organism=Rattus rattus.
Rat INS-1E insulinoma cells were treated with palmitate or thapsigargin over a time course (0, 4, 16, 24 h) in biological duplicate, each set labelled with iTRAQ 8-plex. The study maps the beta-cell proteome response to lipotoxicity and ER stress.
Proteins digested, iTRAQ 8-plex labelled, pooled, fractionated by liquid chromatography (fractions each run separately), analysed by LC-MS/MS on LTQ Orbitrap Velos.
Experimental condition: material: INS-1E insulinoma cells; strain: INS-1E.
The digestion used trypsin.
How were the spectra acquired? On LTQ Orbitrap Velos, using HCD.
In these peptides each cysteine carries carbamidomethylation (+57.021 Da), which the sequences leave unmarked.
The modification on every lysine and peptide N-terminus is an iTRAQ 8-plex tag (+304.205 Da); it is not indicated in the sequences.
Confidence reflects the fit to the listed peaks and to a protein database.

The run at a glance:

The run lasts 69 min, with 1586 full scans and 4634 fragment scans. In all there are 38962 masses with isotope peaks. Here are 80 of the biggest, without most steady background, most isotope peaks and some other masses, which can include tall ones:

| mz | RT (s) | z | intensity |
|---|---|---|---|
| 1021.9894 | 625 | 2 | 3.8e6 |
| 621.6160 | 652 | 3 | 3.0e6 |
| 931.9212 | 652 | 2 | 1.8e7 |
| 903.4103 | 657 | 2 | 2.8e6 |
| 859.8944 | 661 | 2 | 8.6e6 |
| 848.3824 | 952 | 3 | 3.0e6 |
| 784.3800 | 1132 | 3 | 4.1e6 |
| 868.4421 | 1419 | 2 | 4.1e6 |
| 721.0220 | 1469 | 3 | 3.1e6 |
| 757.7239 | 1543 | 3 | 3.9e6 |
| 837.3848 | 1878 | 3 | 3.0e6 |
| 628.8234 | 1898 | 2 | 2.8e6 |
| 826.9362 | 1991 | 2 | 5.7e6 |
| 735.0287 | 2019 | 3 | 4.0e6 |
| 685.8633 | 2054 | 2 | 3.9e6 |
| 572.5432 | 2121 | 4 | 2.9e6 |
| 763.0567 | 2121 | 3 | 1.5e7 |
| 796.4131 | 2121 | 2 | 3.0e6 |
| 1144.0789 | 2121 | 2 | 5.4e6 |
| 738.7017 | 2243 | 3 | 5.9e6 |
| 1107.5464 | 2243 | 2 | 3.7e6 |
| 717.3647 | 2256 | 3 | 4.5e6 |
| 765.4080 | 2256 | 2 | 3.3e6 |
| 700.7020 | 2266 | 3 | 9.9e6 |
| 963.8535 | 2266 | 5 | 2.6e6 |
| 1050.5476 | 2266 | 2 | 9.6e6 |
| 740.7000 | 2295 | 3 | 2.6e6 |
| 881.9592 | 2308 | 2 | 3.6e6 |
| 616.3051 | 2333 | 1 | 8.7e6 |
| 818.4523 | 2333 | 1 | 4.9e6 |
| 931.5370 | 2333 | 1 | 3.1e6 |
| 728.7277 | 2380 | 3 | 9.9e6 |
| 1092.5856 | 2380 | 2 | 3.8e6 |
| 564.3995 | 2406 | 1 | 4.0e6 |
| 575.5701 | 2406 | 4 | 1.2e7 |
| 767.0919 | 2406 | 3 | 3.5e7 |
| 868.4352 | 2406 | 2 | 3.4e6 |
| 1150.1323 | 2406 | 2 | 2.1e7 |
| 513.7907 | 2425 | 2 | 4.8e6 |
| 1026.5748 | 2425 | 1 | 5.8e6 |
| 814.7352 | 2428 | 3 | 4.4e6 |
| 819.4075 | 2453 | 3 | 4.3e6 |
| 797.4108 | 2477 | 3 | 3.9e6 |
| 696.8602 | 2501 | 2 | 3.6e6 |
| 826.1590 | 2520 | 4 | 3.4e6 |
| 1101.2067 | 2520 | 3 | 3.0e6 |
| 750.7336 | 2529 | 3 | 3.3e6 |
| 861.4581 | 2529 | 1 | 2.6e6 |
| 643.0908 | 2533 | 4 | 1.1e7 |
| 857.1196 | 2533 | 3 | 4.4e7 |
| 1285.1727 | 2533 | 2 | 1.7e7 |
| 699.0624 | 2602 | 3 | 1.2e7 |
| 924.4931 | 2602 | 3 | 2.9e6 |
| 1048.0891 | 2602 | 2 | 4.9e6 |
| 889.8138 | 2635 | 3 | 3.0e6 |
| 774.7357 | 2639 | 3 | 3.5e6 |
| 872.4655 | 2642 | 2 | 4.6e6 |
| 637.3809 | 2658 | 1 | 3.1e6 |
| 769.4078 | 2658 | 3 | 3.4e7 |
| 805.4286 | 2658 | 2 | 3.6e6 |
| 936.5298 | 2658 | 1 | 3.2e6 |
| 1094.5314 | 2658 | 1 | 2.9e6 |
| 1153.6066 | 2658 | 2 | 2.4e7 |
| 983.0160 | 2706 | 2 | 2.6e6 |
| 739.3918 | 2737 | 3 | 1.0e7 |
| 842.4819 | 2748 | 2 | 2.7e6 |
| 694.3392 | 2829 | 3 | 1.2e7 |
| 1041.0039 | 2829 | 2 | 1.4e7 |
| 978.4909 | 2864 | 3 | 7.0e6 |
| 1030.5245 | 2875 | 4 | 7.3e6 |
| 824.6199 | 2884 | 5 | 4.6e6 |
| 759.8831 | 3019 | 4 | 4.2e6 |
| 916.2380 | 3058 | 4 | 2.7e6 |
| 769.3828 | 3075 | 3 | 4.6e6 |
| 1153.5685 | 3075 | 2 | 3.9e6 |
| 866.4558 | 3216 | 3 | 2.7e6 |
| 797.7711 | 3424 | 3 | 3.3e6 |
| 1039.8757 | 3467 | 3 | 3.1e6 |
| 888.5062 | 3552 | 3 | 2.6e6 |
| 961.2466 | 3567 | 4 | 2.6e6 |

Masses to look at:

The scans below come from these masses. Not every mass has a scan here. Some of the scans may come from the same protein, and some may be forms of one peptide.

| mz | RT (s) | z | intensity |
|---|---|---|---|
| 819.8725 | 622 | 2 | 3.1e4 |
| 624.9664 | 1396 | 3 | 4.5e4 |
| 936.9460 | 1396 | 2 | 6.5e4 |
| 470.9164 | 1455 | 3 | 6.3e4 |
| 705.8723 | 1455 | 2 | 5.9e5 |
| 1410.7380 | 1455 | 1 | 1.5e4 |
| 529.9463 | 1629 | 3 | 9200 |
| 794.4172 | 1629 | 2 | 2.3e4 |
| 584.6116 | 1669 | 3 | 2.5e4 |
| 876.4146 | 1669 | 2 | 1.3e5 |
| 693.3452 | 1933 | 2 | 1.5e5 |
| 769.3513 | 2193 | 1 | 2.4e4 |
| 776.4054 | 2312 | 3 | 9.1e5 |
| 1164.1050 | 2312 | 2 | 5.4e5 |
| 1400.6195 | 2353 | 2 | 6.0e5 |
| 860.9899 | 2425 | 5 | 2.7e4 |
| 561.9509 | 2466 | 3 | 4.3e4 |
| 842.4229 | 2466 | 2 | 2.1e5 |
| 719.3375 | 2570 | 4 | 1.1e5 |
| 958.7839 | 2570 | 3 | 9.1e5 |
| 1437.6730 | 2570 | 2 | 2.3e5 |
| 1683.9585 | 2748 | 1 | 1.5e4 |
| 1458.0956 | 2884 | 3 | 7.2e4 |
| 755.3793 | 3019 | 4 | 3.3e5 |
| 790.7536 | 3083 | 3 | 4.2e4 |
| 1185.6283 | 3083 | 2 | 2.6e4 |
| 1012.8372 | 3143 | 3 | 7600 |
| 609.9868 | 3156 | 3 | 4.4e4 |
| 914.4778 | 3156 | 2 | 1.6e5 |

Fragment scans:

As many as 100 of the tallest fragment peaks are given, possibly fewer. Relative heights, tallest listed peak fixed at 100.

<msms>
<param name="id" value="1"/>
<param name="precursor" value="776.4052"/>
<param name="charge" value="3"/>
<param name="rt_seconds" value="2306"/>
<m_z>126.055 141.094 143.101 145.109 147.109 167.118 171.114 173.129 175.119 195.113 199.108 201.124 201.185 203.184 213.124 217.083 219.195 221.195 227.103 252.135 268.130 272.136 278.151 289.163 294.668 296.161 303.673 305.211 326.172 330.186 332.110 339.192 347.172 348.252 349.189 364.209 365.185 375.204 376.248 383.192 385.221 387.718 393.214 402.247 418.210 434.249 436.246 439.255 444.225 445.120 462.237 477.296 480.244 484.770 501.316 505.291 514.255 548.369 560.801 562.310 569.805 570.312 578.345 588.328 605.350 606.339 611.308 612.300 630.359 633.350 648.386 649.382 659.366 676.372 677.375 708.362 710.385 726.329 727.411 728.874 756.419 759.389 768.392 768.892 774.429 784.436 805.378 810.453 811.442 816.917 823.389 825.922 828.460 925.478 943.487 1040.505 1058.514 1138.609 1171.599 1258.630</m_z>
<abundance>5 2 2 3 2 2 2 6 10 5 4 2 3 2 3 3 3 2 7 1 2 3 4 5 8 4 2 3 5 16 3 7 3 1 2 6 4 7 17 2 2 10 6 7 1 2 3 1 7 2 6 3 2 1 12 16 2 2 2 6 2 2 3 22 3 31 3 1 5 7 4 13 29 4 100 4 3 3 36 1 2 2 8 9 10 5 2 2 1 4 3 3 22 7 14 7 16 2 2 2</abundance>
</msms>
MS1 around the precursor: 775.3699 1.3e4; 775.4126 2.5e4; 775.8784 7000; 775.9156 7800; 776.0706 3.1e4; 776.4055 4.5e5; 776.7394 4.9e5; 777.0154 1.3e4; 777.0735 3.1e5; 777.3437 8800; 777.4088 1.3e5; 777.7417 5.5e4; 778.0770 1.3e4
Peak labels:
- 175.12: y1
- 289.16: y2
- 402.25: y3
- 501.32: y4
- 630.36: y5
- 727.41: y6
- 364.21: y6²⁺
- 828.46: y7
- 943.49: y8
- 1058.51: y9
- 1171.60: y10
- 1258.63: y11
- 728.87: y13²⁺
- 825.92: y15²⁺
- 376.25: b1
- 505.29: b2
- 606.34: b3
- 677.38: b4
- 774.43: b5
- 272.14: y2-NH3
- 385.22: y3-NH3
- 710.39: y6-NH3
- 810.45: y7-H2O
- 925.48: y8-H2O
- 1040.51: y9-H2O
- 768.39: y14-H2O²⁺
- 816.92: y15-H2O²⁺
- 588.33: b3-H2O
- 659.37: b4-H2O
- 756.42: b5-H2O
- 1138.61: b9-H2O
- 348.25: a1
- 477.30: a2
- 578.35: a3
- 649.38: a4
- 167.12: internal PP-CO
- 171.11: internal PT-CO
- 173.13: internal SI-CO
- 195.11: internal PP
- 199.11: internal PT
- 201.12: internal SI
- 217.08: internal DT
- 227.10: internal PE
- 278.15: internal PPT-H2O
- 296.16: internal PPT
- 326.17: internal PEV
- 332.11: internal DDT
- 383.19: internal PPTS
- 393.21: internal PPPT
- 439.26: internal PEVL
- 480.24: internal PPPTS
- 514.26: internal PTSID
- 611.31: internal PPTSID
- 305.21: tag ion
- 768.89: y14-H2O²⁺ M+1
Interpretation: AETAPPPTSIDDTPEVLNR
P(correct): 0.99

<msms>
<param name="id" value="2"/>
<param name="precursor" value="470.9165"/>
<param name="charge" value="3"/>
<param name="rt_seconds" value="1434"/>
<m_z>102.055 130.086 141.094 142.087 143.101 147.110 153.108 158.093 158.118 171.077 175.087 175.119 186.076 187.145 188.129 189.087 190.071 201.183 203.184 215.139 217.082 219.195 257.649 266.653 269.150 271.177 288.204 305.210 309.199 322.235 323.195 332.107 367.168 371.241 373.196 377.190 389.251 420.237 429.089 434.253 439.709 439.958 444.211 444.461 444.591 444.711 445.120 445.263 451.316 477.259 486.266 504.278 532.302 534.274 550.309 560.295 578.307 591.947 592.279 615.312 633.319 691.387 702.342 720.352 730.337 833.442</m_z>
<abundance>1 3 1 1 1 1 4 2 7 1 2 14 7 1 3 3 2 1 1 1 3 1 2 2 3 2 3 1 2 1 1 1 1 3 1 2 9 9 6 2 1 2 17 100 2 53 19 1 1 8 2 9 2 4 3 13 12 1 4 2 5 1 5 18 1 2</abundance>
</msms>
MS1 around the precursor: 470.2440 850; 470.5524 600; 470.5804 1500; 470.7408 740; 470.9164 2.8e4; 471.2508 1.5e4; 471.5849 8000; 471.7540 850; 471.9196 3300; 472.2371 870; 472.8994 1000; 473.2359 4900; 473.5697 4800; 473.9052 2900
Peak labels:
- 175.12: y1
- 288.20: y2
- 389.25: y3
- 504.28: y4
- 633.32: y5
- 720.35: y6
- 833.44: y7
- 420.24: b1
- 477.26: b2
- 578.31: b3
- 691.39: b4
- 158.09: y1-NH3
- 271.18: y2-NH3
- 371.24: y3-H2O
- 486.27: y4-H2O
- 615.31: y5-H2O
- 702.34: y6-H2O
- 560.30: b3-H2O
- 550.31: a3
- 332.11: internal SED
- 102.06: imm E
- 305.21: tag ion
Interpretation: DGTISEDTIR
P(correct): 0.99

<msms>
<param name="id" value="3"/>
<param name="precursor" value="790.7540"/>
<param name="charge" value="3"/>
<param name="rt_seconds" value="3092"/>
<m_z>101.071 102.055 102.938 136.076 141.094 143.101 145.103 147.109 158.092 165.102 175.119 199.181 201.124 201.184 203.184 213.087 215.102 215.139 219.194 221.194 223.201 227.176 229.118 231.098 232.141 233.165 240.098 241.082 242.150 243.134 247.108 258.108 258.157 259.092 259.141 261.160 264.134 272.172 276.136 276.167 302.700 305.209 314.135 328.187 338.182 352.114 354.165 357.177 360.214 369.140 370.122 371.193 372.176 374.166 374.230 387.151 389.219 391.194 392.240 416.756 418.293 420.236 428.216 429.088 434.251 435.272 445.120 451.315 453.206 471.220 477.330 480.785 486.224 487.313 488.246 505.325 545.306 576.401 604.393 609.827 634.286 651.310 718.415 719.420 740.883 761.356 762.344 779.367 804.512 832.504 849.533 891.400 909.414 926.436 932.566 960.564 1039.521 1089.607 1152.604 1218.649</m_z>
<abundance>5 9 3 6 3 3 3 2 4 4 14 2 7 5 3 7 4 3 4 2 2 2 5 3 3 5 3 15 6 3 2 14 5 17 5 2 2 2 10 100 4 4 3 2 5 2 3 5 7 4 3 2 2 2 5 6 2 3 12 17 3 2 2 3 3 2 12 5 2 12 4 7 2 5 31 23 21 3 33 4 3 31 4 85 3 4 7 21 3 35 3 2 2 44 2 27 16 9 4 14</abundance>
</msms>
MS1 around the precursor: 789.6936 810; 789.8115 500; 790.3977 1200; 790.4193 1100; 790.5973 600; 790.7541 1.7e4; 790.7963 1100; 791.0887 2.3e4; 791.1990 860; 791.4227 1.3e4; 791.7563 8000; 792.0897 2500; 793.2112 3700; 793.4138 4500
Peak labels:
- 175.12: y1
- 276.17: y2
- 391.19: y3
- 488.25: y4
- 651.31: y5
- 779.37: y6
- 926.44: y7
- 1039.52: y8
- 1152.60: y9
- 392.24: b1
- 505.33: b2
- 604.39: b3
- 719.42: b4
- 832.50: b5
- 960.56: b6
- 1089.61: b7
- 1218.65: b8
- 158.09: y1-NH3
- 258.16: y2-H2O
- 259.14: y2-NH3
- 374.17: y3-NH3
- 471.22: y4-NH3
- 634.29: y5-NH3
- 761.36: y6-H2O
- 762.34: y6-NH3
- 909.41: y7-NH3
- 487.31: b2-H2O
- 477.33: a2
- 576.40: a3
- 804.51: a5
- 932.57: a6
- 199.18: internal LL-CO
- 201.12: internal DL-CO
- 213.09: internal PD
- 215.10: internal VD
- 215.14: internal EL-CO
- 227.18: internal LL
- 229.12: internal DL
- 231.10: internal EE-CO
- 233.17: internal LF-CO
- 240.10: internal QE-H2O
- 241.08: internal EE-H2O
- 242.15: internal LQ
- 243.13: internal EL
- 258.11: internal QE
- 259.09: internal EE
- 261.16: internal LF
- 276.14: internal FQ
- 314.14: internal PDT
- 328.19: internal LVD
- 354.17: internal EEL-H2O
- 357.18: internal DLQ
- 369.14: internal QEE-H2O
- 371.19: internal LQE
- 372.18: internal EEL
- 387.15: internal QEE
- 389.22: internal LFQ
- 486.22: internal DLQE
- 101.07: imm Q
- 102.06: imm E
- 136.08: imm Y
- 305.21: tag ion
Interpretation: SLVDLQEELLFQYPDTR
P(correct): 0.99

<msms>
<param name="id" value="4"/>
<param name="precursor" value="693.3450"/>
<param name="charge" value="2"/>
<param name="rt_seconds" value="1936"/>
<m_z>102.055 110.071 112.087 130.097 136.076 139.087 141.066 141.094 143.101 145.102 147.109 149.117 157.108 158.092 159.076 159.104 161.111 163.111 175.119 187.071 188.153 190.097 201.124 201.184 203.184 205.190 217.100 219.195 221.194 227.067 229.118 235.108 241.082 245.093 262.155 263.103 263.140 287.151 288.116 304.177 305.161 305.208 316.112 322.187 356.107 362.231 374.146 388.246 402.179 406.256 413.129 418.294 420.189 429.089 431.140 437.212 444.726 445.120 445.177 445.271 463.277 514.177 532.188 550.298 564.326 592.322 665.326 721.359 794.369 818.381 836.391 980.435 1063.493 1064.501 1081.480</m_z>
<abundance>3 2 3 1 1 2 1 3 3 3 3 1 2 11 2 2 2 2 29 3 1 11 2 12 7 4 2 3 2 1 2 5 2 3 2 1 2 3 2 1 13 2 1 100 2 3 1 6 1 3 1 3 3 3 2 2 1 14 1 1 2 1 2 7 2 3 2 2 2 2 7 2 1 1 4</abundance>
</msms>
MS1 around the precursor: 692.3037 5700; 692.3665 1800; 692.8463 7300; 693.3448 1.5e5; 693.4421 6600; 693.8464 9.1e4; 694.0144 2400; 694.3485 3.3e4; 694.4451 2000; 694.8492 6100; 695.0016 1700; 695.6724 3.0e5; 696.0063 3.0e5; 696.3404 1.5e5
Peak labels:
- 175.12: y1
- 322.19: y2
- 437.21: y3
- 550.30: y4
- 665.33: y5
- 794.37: y6
- 980.44: y8
- 406.26: b1
- 463.28: b2
- 592.32: b3
- 721.36: b4
- 836.39: b5
- 1064.50: b7
- 157.11: y1-H2O
- 158.09: y1-NH3
- 304.18: y2-H2O
- 305.16: y2-NH3
- 420.19: y3-NH3
- 445.27: b2-H2O
- 818.38: b5-H2O
- 564.33: a3
- 159.08: internal GE-CO
- 187.07: internal GE
- 201.12: internal DI-CO
- 229.12: internal DI
- 235.11: internal DF-CO
- 263.10: internal DF
- 316.11: internal GEE
- 431.14: internal GEED
- 102.06: imm E
- 112.09: imm R-NH3
- 305.21: tag ion
Interpretation: TGEEDIDFR
P(correct): 0.99

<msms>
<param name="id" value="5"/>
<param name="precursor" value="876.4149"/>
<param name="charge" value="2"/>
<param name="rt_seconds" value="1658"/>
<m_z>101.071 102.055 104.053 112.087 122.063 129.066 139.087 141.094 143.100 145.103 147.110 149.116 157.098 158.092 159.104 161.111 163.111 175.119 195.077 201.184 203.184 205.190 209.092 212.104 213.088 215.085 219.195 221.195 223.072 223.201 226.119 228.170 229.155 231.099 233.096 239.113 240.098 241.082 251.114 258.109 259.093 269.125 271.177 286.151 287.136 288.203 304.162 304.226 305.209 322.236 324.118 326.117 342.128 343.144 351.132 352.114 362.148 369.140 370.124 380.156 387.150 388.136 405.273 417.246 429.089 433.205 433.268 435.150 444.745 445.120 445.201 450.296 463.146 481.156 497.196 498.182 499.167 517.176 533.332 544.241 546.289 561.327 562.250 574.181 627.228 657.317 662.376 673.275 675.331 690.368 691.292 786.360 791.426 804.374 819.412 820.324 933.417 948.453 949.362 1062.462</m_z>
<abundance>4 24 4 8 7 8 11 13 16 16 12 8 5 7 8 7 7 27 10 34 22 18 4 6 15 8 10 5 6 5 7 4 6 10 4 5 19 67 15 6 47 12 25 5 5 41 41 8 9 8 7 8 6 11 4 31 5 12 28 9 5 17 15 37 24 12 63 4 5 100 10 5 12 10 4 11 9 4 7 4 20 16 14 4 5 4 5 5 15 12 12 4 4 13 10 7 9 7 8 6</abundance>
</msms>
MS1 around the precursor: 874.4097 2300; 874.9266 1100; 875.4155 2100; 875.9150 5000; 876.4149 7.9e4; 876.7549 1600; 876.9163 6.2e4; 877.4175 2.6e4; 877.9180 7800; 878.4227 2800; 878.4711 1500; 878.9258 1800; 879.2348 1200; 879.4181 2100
Peak labels:
- 288.20: y2
- 417.25: y3
- 546.29: y4
- 675.33: y5
- 804.37: y6
- 933.42: y7
- 1062.46: y8
- 433.27: b1
- 561.33: b2
- 690.37: b3
- 819.41: b4
- 948.45: b5
- 271.18: y2-NH3
- 657.32: y5-H2O
- 786.36: y6-H2O
- 405.27: a1
- 533.33: a2
- 662.38: a3
- 791.43: a4
- 369.14: internal QEE-H2O
- 370.12: internal EEE-H2O
- 387.15: internal QEE
- 388.14: internal EEE
- 517.18: internal EEEE
- 544.24: internal EEER
- 101.07: imm Q
- 102.06: imm E
- 112.09: imm R-NH3
- 305.21: tag ion
Interpretation: QQEEEEEEERL
P(correct): 0.99

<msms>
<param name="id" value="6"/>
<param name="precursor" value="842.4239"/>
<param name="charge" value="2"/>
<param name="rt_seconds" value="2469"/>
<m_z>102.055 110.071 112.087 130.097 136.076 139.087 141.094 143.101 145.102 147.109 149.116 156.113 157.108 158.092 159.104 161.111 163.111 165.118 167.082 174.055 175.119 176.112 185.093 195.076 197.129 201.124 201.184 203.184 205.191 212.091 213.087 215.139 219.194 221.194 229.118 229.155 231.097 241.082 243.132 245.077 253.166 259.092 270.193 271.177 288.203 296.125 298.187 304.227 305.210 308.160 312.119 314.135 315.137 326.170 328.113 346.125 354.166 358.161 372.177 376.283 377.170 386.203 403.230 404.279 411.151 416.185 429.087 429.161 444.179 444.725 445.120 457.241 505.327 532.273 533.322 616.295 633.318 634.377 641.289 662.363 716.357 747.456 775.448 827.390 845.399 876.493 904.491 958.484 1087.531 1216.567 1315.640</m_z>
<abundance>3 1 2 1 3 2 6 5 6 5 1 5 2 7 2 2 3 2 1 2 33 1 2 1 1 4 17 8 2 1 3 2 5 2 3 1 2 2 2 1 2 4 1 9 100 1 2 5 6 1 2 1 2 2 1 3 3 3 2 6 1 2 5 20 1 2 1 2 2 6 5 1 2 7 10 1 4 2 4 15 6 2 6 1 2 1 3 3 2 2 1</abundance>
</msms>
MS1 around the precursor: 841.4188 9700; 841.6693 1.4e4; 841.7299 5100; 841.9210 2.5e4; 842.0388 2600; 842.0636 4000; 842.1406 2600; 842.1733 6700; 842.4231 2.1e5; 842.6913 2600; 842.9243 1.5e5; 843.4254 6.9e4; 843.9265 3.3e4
Peak labels:
- 175.12: y1
- 288.20: y2
- 403.23: y3
- 532.27: y4
- 633.32: y5
- 404.28: b1
- 533.32: b2
- 662.36: b3
- 775.45: b4
- 904.49: b5
- 157.11: y1-H2O
- 158.09: y1-NH3
- 270.19: y2-H2O
- 271.18: y2-NH3
- 386.20: y3-NH3
- 616.30: y5-NH3
- 308.16: y5-H2O²⁺
- 716.36: y6-CH4SO
- 845.40: y7-CH4SO
- 958.48: y8-CH4SO
- 1087.53: y9-CH4SO
- 1216.57: y10-CH4SO
- 376.28: a1
- 505.33: a2
- 634.38: a3
- 747.46: a4
- 876.49: a5
- 201.12: internal DI-CO
- 213.09: internal TE-H2O
- 215.14: internal EL-CO
- 229.12: internal DI
- 231.10: internal TE
- 241.08: internal EE-H2O
- 243.13: internal EL
- 245.08: internal ED
- 259.09: internal EE
- 328.11: internal TED-H2O
- 346.13: internal TED
- 354.17: internal EEL-H2O
- 358.16: internal EDI
- 372.18: internal EEL
- 102.06: imm E
- 112.09: imm R-NH3
- 305.21: tag ion
Interpretation: VEELEM(ox)TEDIR
P(correct): 0.99

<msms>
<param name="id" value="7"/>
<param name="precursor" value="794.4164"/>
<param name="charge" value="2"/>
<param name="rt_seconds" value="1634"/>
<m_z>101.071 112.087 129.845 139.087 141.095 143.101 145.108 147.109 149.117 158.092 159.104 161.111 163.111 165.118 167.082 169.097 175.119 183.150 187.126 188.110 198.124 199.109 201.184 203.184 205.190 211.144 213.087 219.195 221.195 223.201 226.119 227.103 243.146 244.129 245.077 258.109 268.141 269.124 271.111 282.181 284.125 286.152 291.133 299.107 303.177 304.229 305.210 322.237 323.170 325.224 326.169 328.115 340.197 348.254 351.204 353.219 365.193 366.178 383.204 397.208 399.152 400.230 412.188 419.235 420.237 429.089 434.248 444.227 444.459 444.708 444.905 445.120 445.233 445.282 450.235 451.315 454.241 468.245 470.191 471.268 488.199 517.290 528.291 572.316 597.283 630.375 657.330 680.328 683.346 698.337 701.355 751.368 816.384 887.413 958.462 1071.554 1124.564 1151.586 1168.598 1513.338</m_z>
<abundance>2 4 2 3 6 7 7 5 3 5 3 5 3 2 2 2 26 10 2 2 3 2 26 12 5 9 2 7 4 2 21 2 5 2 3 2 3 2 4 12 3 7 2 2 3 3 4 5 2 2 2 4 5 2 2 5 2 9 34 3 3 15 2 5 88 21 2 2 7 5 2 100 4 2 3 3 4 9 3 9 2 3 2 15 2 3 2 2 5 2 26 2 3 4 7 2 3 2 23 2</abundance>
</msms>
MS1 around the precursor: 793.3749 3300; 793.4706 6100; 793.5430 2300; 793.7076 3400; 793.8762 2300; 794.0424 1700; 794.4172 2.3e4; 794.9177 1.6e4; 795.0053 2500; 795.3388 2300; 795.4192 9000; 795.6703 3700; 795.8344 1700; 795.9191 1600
Peak labels:
- 175.12: y1
- 303.18: y2
- 400.23: y3
- 471.27: y4
- 572.32: y5
- 701.36: y6
- 816.38: y7
- 887.41: y8
- 958.46: y9
- 1071.55: y10
- 1168.60: y11
- 420.24: b1
- 517.29: b2
- 630.38: b3
- 158.09: y1-NH3
- 286.15: y2-NH3
- 383.20: y3-NH3
- 454.24: y4-NH3
- 683.35: y6-H2O
- 1151.59: y11-NH3
- 258.11: internal AAD
- 282.18: internal PLA
- 353.22: internal PLAA
- 468.25: internal PLAAD
- 597.28: internal PLAADE
- 101.07: imm Q
- 112.09: imm R-NH3
- 305.21: tag ion
Interpretation: DPLAADETAPQR
P(correct): 0.99

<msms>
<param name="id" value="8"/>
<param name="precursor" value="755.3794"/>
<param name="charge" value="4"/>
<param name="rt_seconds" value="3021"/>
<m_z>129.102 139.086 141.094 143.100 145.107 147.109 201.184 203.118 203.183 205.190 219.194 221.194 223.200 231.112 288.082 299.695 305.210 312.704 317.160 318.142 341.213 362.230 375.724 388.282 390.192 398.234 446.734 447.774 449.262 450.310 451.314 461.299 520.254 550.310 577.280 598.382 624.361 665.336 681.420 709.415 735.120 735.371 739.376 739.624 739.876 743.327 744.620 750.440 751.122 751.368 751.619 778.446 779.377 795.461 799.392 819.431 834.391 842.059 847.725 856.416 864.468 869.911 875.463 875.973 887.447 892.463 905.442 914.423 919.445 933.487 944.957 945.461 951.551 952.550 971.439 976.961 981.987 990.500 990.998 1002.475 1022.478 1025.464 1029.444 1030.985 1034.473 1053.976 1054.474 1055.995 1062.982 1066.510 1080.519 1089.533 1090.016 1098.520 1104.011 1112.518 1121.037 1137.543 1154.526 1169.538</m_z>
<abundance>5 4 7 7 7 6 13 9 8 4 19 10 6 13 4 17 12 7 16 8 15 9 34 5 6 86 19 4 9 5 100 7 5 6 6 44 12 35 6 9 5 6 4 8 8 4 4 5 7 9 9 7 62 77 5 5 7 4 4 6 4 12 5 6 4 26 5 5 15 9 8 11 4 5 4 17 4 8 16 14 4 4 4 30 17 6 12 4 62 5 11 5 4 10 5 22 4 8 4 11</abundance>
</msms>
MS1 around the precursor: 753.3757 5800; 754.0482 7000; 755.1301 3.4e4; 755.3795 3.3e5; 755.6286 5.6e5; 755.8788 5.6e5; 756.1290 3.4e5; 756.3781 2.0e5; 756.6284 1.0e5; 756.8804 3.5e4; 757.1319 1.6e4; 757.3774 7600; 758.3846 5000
Peak labels:
- 451.31: y1
- 598.38: y2
- 299.70: y2²⁺
- 681.42: y3
- 341.21: y3²⁺
- 795.46: y4
- 398.23: y4²⁺
- 447.77: y5²⁺
- 951.55: y6
- 875.46: y13²⁺
- 990.50: y15²⁺
- 362.23: b1
- 449.26: b2
- 550.31: b3
- 665.34: b4
- 779.38: b5
- 892.46: b6
- 1154.53: b8
- 834.39: b12²⁺
- 869.91: b13²⁺
- 919.45: b14²⁺
- 976.96: b15²⁺
- 1034.47: b16²⁺
- 1062.98: b17²⁺
- 1112.52: b18²⁺
- 1169.54: b19²⁺
- 981.99: y15-NH3²⁺
- 1022.48: b7-NH3
- 1025.46: b16-H2O²⁺
- 1053.98: b17-H2O²⁺
- 1054.47: b17-NH3²⁺
- 1104.01: b18-NH3²⁺
- 864.47: a6
- 739.38: precursor-CH4SO⁴⁺
- 751.12: precursor-NH3⁴⁺
- 203.12: internal T(-h2o)F-CO
- 231.11: internal T(-h2o)F
- 288.08: internal DDG
- 305.21: tag ion
- 739.62: precursor-CH4SO⁴⁺ M+1
- 739.88: precursor-CH4SO⁴⁺ M+2
- 751.37: precursor-NH3⁴⁺ M+1
- 751.62: precursor-NH3⁴⁺ M+2
- 875.97: y13²⁺ M+1
- 952.55: y6 M+1
- 991.00: y15²⁺ M+1
Interpretation: GSTDNLM(ox)DDIERAVDDGVNT(-h2o)FK
P(correct): 0.90

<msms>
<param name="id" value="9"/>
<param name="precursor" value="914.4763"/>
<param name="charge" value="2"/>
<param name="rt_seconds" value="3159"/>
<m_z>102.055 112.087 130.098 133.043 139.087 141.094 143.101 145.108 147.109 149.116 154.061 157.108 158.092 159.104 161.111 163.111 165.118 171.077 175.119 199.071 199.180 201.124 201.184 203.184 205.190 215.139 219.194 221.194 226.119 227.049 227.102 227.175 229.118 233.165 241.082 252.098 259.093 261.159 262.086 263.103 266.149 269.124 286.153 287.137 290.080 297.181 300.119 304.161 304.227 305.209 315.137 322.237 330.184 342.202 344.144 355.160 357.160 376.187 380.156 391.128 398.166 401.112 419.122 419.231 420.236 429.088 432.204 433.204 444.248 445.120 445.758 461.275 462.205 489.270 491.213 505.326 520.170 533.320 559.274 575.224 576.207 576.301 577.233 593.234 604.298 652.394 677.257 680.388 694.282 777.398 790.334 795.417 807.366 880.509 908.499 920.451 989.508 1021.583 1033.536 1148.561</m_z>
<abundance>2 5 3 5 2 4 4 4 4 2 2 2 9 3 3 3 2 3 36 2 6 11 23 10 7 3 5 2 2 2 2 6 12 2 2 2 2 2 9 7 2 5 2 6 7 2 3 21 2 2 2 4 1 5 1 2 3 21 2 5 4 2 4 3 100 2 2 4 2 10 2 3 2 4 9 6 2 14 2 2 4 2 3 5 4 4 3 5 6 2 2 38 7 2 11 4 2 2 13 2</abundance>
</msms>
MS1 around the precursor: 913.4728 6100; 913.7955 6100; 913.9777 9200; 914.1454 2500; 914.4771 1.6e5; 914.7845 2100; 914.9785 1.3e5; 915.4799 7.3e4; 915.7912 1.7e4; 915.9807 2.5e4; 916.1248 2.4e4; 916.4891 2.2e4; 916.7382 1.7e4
Peak labels:
- 175.12: y1
- 304.16: y2
- 433.20: y3
- 593.23: y4
- 694.28: y5
- 807.37: y6
- 920.45: y7
- 1033.54: y8
- 1148.56: y9
- 420.24: b1
- 533.32: b2
- 680.39: b3
- 795.42: b4
- 908.50: b5
- 1021.58: b6
- 157.11: y1-H2O
- 158.09: y1-NH3
- 286.15: y2-H2O
- 287.14: y2-NH3
- 575.22: y4-H2O
- 576.21: y4-NH3
- 677.26: y5-NH3
- 790.33: y6-NH3
- 505.33: a2
- 652.39: a3
- 880.51: a5
- 199.18: internal LI-CO
- 201.12: internal DL-CO
- 215.14: internal LT
- 227.18: internal LI
- 229.12: internal DL
- 233.17: internal LF-CO
- 241.08: internal EE-H2O
- 259.09: internal EE
- 261.16: internal LF
- 262.09: internal TC
- 263.10: internal FD
- 290.08: internal CE
- 342.20: internal DLI
- 376.19: internal LFD
- 391.13: internal TCE
- 401.11: internal CEE-H2O
- 419.12: internal CEE
- 489.27: internal LFDL
- 520.17: internal TCEE
- 102.06: imm E
- 112.09: imm R-NH3
- 133.04: imm C(cam)
- 305.21: tag ion
Interpretation: DLFDLILTCEER
P(correct): 0.99

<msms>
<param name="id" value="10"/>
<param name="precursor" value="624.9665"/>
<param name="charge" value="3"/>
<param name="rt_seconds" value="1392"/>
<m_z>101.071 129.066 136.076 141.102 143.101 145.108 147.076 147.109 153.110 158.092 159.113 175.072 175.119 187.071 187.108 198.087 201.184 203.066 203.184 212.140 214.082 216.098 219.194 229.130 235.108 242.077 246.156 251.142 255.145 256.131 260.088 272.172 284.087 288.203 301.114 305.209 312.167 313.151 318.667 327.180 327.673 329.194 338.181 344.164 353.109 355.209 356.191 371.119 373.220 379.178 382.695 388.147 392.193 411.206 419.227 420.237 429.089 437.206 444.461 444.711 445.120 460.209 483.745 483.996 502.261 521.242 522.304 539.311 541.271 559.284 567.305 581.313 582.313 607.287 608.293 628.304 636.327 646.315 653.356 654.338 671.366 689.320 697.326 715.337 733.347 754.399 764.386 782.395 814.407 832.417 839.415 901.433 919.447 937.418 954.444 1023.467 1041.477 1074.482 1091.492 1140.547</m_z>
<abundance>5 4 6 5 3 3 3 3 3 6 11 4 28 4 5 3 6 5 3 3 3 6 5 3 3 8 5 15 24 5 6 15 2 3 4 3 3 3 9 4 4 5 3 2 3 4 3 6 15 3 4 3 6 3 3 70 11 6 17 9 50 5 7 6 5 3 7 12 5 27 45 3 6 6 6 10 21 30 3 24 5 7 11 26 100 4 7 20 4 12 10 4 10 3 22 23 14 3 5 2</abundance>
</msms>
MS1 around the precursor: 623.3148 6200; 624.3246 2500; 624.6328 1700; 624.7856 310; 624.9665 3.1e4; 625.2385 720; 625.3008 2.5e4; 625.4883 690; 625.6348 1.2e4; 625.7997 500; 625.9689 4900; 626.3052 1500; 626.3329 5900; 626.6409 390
Peak labels:
- 175.12: y1
- 272.17: y2
- 373.22: y3
- 502.26: y4
- 559.28: y5
- 646.32: y6
- 733.35: y7
- 832.42: y8
- 919.45: y9
- 1091.49: y11
- 420.24: b1
- 567.31: b2
- 654.34: b3
- 782.40: b4
- 839.42: b5
- 954.44: b6
- 1041.48: b7
- 1140.55: b8
- 158.09: y1-NH3
- 255.15: y2-NH3
- 355.21: y3-H2O
- 356.19: y3-NH3
- 541.27: y5-H2O
- 628.30: y6-H2O
- 715.34: y7-H2O
- 814.41: y8-H2O
- 901.43: y9-H2O
- 1074.48: y11-NH3
- 636.33: b3-H2O
- 764.39: b4-H2O
- 937.42: b6-NH3
- 1023.47: b7-H2O
- 539.31: a2
- 754.40: a4
- 147.08: internal SS-CO
- 159.11: internal SV-CO
- 175.07: internal SS
- 187.07: internal GE
- 187.11: internal SV
- 198.09: internal SQ-H2O
- 203.07: internal DS
- 216.10: internal SQ
- 235.11: internal FS
- 242.08: internal GDS-H2O
- 260.09: internal GDS
- 301.11: internal QGD
- 388.15: internal SQGD
- 101.07: imm Q
- 305.21: tag ion
Interpretation: DFSQGDSVSSGETPR
P(correct): 0.99

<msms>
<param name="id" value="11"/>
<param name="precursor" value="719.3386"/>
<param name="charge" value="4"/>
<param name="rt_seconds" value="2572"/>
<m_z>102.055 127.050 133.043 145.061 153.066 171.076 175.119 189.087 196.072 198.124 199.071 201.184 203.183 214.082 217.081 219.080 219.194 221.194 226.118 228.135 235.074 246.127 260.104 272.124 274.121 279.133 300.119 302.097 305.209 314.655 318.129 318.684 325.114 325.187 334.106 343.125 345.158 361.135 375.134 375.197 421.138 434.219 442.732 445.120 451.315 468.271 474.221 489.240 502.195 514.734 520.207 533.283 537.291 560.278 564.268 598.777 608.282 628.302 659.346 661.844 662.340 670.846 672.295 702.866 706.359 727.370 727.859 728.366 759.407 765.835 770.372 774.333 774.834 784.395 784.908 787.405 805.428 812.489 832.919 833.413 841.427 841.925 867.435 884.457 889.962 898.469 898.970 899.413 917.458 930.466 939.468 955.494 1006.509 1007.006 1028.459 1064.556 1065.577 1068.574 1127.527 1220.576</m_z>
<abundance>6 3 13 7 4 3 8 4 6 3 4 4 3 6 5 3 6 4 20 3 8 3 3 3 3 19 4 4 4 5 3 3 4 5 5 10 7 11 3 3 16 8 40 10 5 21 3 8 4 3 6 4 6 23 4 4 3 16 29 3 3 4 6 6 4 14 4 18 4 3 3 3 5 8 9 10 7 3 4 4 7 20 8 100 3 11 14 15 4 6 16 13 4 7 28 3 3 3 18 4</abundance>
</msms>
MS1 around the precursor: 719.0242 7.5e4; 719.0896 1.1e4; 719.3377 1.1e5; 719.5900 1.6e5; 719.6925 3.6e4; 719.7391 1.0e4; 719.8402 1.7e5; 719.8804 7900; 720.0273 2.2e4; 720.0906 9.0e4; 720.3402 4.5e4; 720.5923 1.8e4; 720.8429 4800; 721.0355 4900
Peak labels:
- 175.12: y1
- 375.20: y3
- 489.24: y4
- 560.28: y5
- 659.35: y6
- 787.41: y7
- 884.46: y8
- 442.73: y8²⁺
- 955.49: y9
- 1068.57: y10
- 468.27: b1
- 628.30: b2
- 727.37: b3
- 784.40: b4
- 899.41: b5
- 1028.46: b6
- 1127.53: b7
- 272.12: y5-NH3²⁺
- 770.37: y7-NH3
- 867.44: y8-NH3
- 434.22: y8-NH3²⁺
- 198.12: internal PQ-CO
- 219.08: internal M(ox)A
- 226.12: internal PQ
- 228.14: internal QV
- 235.07: internal SM(ox)
- 246.13: internal CL-CO
- 260.10: internal CV
- 274.12: internal CL
- 302.10: internal GDE
- 325.19: internal PQV
- 334.11: internal M(ox)AD
- 345.16: internal CLA
- 375.13: internal DVC
- 421.14: internal SM(ox)AD
- 102.06: imm E
- 133.04: imm C(cam)
- 305.21: tag ion
Interpretation: YCVGDEVSM(ox)ADVCLAPQVANAER
P(correct): 0.99

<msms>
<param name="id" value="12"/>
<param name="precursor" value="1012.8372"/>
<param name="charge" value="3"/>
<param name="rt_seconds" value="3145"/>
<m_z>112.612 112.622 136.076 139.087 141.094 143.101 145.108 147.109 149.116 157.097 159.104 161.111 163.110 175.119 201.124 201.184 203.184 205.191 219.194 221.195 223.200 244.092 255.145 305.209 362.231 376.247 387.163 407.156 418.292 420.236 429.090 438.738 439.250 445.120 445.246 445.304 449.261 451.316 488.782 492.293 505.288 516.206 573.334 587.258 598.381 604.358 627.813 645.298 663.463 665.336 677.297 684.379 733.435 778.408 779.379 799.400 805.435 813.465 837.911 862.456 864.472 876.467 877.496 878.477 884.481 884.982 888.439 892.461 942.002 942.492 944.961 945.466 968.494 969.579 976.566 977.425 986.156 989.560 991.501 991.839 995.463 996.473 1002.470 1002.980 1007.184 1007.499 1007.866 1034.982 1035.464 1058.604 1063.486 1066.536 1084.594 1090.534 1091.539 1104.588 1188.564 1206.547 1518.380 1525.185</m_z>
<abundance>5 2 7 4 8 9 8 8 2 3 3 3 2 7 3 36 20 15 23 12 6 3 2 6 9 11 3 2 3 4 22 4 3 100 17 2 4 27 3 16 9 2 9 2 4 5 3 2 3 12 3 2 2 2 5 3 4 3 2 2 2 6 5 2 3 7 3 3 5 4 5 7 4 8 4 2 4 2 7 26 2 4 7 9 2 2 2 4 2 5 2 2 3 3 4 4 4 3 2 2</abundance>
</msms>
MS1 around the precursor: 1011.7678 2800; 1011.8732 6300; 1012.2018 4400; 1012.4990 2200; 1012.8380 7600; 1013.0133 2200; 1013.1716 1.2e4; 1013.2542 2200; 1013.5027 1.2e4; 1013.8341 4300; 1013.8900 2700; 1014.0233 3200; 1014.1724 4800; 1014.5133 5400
Against scan 8, the neutral mass is about 18.00 Da heavier. The peaks in common include scan 8's b1, b2, b4, b5, b6, y1 and y2. Shifted by that mass, divided by the ion's charge: scan 8's y4 to 813.47, y13²⁺ to 884.48.
Peak labels:
- 451.32: y1
- 598.38: y2
- 813.47: y4
- 1084.59: y7
- 884.48: y13²⁺
- 942.00: y14²⁺
- 362.23: b1
- 449.26: b2
- 665.34: b4
- 779.38: b5
- 892.46: b6
- 1090.53: b8-CH4SO
- 864.47: a6
- 991.50: precursor-CH4SO³⁺
- 305.21: tag ion
- 942.49: y14²⁺ M+1
- 1091.54: b8-CH4SO M+1
Interpretation: GSTDNLM(ox)DDIERAVDDGVNTFK
P(correct): 0.90

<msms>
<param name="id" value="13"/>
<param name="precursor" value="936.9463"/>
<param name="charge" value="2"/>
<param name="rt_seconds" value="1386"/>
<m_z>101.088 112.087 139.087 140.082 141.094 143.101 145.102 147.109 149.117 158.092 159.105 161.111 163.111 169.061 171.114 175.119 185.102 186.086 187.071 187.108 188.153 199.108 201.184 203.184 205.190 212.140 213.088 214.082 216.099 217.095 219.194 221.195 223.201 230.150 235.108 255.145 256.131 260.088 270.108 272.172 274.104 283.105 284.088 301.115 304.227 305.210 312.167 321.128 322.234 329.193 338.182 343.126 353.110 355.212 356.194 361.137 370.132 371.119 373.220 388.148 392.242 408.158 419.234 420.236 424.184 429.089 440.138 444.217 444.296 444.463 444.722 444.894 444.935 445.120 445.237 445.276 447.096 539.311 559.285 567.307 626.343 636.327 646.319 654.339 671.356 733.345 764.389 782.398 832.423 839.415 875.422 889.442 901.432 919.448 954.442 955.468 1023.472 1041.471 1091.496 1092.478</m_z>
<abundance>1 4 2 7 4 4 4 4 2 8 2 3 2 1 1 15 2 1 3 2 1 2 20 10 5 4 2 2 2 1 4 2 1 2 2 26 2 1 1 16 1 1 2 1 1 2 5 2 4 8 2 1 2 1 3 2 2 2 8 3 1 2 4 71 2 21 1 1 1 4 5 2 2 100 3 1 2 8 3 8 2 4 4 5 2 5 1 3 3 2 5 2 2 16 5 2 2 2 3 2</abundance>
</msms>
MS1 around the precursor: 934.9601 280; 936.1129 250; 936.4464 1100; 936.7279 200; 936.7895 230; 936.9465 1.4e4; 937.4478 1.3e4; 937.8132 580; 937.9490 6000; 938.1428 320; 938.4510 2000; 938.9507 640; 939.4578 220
Same neutral mass as scan 10, in a different charge state and at about the same time. Recurring here: scan 10's y2, y3, y5, y6, y7, y8, y9 and y11.
Peak labels:
- 175.12: y1
- 272.17: y2
- 373.22: y3
- 559.29: y5
- 646.32: y6
- 733.35: y7
- 832.42: y8
- 919.45: y9
- 1091.50: y11
- 420.24: b1
- 567.31: b2
- 654.34: b3
- 782.40: b4
- 839.42: b5
- 954.44: b6
- 1041.47: b7
- 158.09: y1-NH3
- 255.15: y2-NH3
- 355.21: y3-H2O
- 356.19: y3-NH3
- 901.43: y9-H2O
- 636.33: b3-H2O
- 764.39: b4-H2O
- 1023.47: b7-H2O
- 392.24: a1
- 539.31: a2
- 626.34: a3
- 169.06: internal GE-H2O
- 171.11: internal TP-CO
- 186.09: internal QG
- 187.07: internal GE
- 187.11: internal SV
- 199.11: internal TP
- 216.10: internal SQ
- 217.10: internal FS-H2O
- 235.11: internal FS
- 260.09: internal GDS
- 274.10: internal SGE
- 301.12: internal QGD
- 361.14: internal SSGE
- 388.15: internal SQGD
- 112.09: imm R-NH3
- 305.21: tag ion
Interpretation: DFSQGDSVSSGETPR
P(correct): 0.99

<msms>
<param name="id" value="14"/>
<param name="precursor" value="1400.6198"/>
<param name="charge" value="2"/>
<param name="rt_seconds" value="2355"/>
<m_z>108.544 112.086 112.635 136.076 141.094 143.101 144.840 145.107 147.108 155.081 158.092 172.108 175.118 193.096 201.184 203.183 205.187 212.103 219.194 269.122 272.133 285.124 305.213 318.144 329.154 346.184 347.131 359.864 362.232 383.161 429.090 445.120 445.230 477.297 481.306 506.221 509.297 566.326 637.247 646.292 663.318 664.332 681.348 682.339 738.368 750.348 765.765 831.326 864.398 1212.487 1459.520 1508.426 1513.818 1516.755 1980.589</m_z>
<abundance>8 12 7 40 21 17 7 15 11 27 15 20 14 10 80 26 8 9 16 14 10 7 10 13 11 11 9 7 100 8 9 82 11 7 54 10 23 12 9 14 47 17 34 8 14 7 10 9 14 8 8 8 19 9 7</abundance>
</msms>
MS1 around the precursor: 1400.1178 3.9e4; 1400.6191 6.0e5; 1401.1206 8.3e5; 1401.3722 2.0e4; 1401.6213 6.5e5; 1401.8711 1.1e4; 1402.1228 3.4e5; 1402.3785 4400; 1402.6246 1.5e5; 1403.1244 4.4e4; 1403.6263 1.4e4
Peak labels:
- 175.12: y1
- 346.18: y4
- 663.32: y7
- 750.35: y8
- 864.40: y10
- 362.23: b1
- 509.30: b2
- 566.33: b3
- 681.35: b4
- 738.37: b5
- 158.09: y1-NH3
- 272.13: y3-NH3
- 329.15: y4-NH3
- 646.29: y7-NH3
- 481.31: a2
- 155.08: internal GP
- 212.10: internal GGP
- 269.12: internal GGGP
- 318.14: internal PGY
- 383.16: internal PGGGN
- 112.09: imm R-NH3
- 136.08: imm Y
- 305.21: tag ion
- 664.33: y7 M+1
Interpretation: GFGDGYN(deam)GYGGGPGGGNFGGSPGYGGGR
P(correct): 0.75
Close rivals: GFGDGYNGYGGGPGGGN(deam)FGGSPGYGGGR 0.05; GFGDGYNGYGGGPGGGNFGGSPGYGGGR as its M+1 isotope 0.05
Either deamidation, or the instrument picked a heavier isotope.

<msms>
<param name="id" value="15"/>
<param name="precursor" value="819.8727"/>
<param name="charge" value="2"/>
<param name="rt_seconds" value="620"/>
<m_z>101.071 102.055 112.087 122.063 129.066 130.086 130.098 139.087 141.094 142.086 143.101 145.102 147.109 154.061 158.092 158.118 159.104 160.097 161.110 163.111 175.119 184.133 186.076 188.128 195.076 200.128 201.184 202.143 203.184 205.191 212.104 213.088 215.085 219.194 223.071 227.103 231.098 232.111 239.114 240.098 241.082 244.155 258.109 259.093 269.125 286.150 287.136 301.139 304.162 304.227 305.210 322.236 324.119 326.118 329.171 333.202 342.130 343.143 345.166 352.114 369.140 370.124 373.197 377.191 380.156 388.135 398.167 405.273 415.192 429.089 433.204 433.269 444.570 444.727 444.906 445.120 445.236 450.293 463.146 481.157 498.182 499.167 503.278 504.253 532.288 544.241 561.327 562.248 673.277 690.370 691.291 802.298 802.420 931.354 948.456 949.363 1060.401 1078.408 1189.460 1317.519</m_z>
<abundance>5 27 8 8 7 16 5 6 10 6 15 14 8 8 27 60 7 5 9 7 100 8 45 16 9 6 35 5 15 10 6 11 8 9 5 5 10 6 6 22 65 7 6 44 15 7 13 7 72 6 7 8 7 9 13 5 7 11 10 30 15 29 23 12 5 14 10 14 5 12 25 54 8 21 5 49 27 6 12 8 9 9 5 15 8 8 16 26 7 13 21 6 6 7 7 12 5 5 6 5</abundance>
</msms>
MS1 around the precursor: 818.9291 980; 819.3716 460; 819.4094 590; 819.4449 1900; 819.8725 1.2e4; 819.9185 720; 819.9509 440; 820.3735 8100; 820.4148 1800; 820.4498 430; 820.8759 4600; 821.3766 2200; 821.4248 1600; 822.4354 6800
Relative to scan 5, the neutral mass is about 113.08 Da lighter. The peaks in common include scan 5's b1, b2, b3 and b5. Shifted by that mass: scan 5's y2 to 175.12 (y1 here), y3 to 304.16 (y2 here), y4 to 433.20 (y3 here), y5 to 562.25 (y4 here), y6 to 691.29 (y5 here).
Peak labels:
- 175.12: y1
- 304.16: y2
- 433.20: y3
- 562.25: y4
- 691.29: y5
- 949.36: y7
- 1078.41: y8
- 433.27: b1
- 561.33: b2
- 690.37: b3
- 948.46: b5
- 158.09: y1-NH3
- 286.15: y2-H2O
- 287.14: y2-NH3
- 415.19: y3-H2O
- 544.24: y4-H2O
- 673.28: y5-H2O
- 931.35: y7-H2O
- 1060.40: y8-H2O
- 1189.46: y9-NH3
- 405.27: a1
- 370.12: internal EEE-H2O
- 388.14: internal EEE
- 101.07: imm Q
- 102.06: imm E
- 112.09: imm R-NH3
- 305.21: tag ion
Interpretation: QQEEEEEEER
P(correct): 0.99

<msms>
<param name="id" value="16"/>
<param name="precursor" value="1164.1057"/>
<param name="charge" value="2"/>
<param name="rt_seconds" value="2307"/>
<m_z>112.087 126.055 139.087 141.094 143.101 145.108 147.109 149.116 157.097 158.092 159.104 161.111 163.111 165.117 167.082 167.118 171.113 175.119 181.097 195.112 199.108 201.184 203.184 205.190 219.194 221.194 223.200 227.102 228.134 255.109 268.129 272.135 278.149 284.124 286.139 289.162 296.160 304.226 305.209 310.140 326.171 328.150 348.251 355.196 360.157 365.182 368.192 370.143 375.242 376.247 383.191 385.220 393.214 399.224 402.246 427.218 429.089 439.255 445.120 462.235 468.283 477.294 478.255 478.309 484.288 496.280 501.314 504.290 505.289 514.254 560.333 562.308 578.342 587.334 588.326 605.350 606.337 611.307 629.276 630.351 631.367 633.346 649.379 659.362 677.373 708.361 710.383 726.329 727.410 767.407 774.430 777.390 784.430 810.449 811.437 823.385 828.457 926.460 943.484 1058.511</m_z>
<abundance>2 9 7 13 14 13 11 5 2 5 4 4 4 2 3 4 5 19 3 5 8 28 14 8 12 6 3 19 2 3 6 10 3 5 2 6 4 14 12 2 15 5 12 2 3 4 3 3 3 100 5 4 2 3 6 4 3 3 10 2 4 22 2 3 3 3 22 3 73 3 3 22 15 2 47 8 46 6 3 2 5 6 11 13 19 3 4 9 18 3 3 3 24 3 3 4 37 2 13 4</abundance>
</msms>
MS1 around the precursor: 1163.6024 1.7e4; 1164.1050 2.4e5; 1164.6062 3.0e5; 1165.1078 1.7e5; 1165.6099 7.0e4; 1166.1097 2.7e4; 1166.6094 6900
The same neutral mass as scan 1, in a different charge state and at about the same time. Shared peaks include scan 1's y2, y3, y4, y5, y6, y7, y8 and y9.
Peak labels:
- 175.12: y1
- 289.16: y2
- 402.25: y3
- 501.31: y4
- 630.35: y5
- 727.41: y6
- 828.46: y7
- 943.48: y8
- 1058.51: y9
- 777.39: y14²⁺
- 376.25: b1
- 505.29: b2
- 606.34: b3
- 677.37: b4
- 774.43: b5
- 158.09: y1-NH3
- 272.14: y2-NH3
- 385.22: y3-NH3
- 484.29: y4-NH3
- 710.38: y6-NH3
- 810.45: y7-H2O
- 811.44: y7-NH3
- 926.46: y8-NH3
- 588.33: b3-H2O
- 659.36: b4-H2O
- 348.25: a1
- 477.29: a2
- 578.34: a3
- 649.38: a4
- 167.12: internal PP-CO
- 171.11: internal PT-CO
- 181.10: internal PT-H2O
- 195.11: internal PP
- 199.11: internal PT
- 227.10: internal PE
- 228.13: internal LN
- 268.13: internal PTS-H2O
- 278.15: internal PPT-H2O
- 286.14: internal PTS
- 296.16: internal PPT
- 310.14: internal TPE-H2O
- 326.17: internal PEV
- 328.15: internal TPE
- 383.19: internal PPTS
- 393.21: internal PPPT
- 399.22: internal PTSI
- 427.22: internal TPEV
- 439.26: internal PEVL
- 496.28: internal PPTSI
- 514.25: internal PTSID
- 611.31: internal PPTSID
- 629.28: internal PTSIDD
- 112.09: imm R-NH3
- 305.21: tag ion
Interpretation: AETAPPPTSIDDTPEVLNR
P(correct): 0.99

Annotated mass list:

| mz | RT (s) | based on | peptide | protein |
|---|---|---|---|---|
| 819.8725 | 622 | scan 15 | QQEEEEEEER | Chga |
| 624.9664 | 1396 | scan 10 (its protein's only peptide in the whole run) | DFSQGDSVSSGETPR | Rpap3 (rests on one peptide) |
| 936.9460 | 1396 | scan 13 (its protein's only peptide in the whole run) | DFSQGDSVSSGETPR | Rpap3 (rests on one peptide) |
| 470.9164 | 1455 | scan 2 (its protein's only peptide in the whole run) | DGTISEDTIR | Tsg101 (rests on one peptide) |
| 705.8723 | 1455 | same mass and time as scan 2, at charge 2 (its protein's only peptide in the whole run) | DGTISEDTIR | Tsg101 (rests on one peptide) |
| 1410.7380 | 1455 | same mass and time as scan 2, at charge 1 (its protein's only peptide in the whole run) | DGTISEDTIR | Tsg101 (rests on one peptide) |
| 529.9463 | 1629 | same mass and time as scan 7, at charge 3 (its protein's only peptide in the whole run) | DPLAADETAPQR | Ltv1 (rests on one peptide) |
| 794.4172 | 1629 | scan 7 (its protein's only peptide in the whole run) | DPLAADETAPQR | Ltv1 (rests on one peptide) |
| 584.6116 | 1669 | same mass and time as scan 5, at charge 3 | QQEEEEEEERL | Chga |
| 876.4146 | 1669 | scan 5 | QQEEEEEEERL | Chga |
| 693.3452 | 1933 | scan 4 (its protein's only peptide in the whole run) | TGEEDIDFR | Rsph1 (rests on one peptide) |
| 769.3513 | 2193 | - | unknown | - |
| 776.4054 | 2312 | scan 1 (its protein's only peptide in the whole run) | AETAPPPTSIDDTPEVLNR | Cds2 (rests on one peptide) |
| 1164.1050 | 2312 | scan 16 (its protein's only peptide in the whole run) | AETAPPPTSIDDTPEVLNR | Cds2 (rests on one peptide) |
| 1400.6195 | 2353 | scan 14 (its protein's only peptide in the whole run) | GFGDGYN(deam)GYGGGPGGGNFGGSPGYGGGR (uncertain) | Hnrnpa2b1 (rests on one peptide) |
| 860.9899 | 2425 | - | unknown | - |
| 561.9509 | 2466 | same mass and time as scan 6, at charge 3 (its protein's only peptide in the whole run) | VEELEM(ox)TEDIR | Glg1 (rests on one peptide) |
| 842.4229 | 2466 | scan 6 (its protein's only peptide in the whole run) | VEELEM(ox)TEDIR | Glg1 (rests on one peptide) |
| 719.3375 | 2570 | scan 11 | YCVGDEVSM(ox)ADVCLAPQVANAER | Gstz1 |
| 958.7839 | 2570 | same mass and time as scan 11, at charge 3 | YCVGDEVSM(ox)ADVCLAPQVANAER | Gstz1 |
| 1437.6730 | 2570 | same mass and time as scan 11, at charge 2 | YCVGDEVSM(ox)ADVCLAPQVANAER | Gstz1 |
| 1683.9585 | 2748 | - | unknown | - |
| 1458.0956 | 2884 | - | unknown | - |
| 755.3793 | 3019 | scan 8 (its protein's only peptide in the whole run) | GSTDNLM(ox)DDIERAVDDGVNT(-h2o)FK | Cct8 (rests on one peptide) |
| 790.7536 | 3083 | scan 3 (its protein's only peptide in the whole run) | SLVDLQEELLFQYPDTR | Aatf (rests on one peptide) |
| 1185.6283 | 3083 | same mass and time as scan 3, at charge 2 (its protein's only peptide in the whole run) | SLVDLQEELLFQYPDTR | Aatf (rests on one peptide) |
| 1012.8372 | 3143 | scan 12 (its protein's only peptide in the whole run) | GSTDNLM(ox)DDIERAVDDGVNTFK | Cct8 (rests on one peptide) |
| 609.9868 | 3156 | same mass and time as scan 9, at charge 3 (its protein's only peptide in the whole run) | DLFDLILTCEER | Ssu72 (rests on one peptide) |
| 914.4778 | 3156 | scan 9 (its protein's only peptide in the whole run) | DLFDLILTCEER | Ssu72 (rests on one peptide) |

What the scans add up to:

- Scans 5 and 15: 2 peptides of Chromogranin-A (Chga, P10354, Rattus norvegicus). These scans cover residues 342-352 of its 466 residues.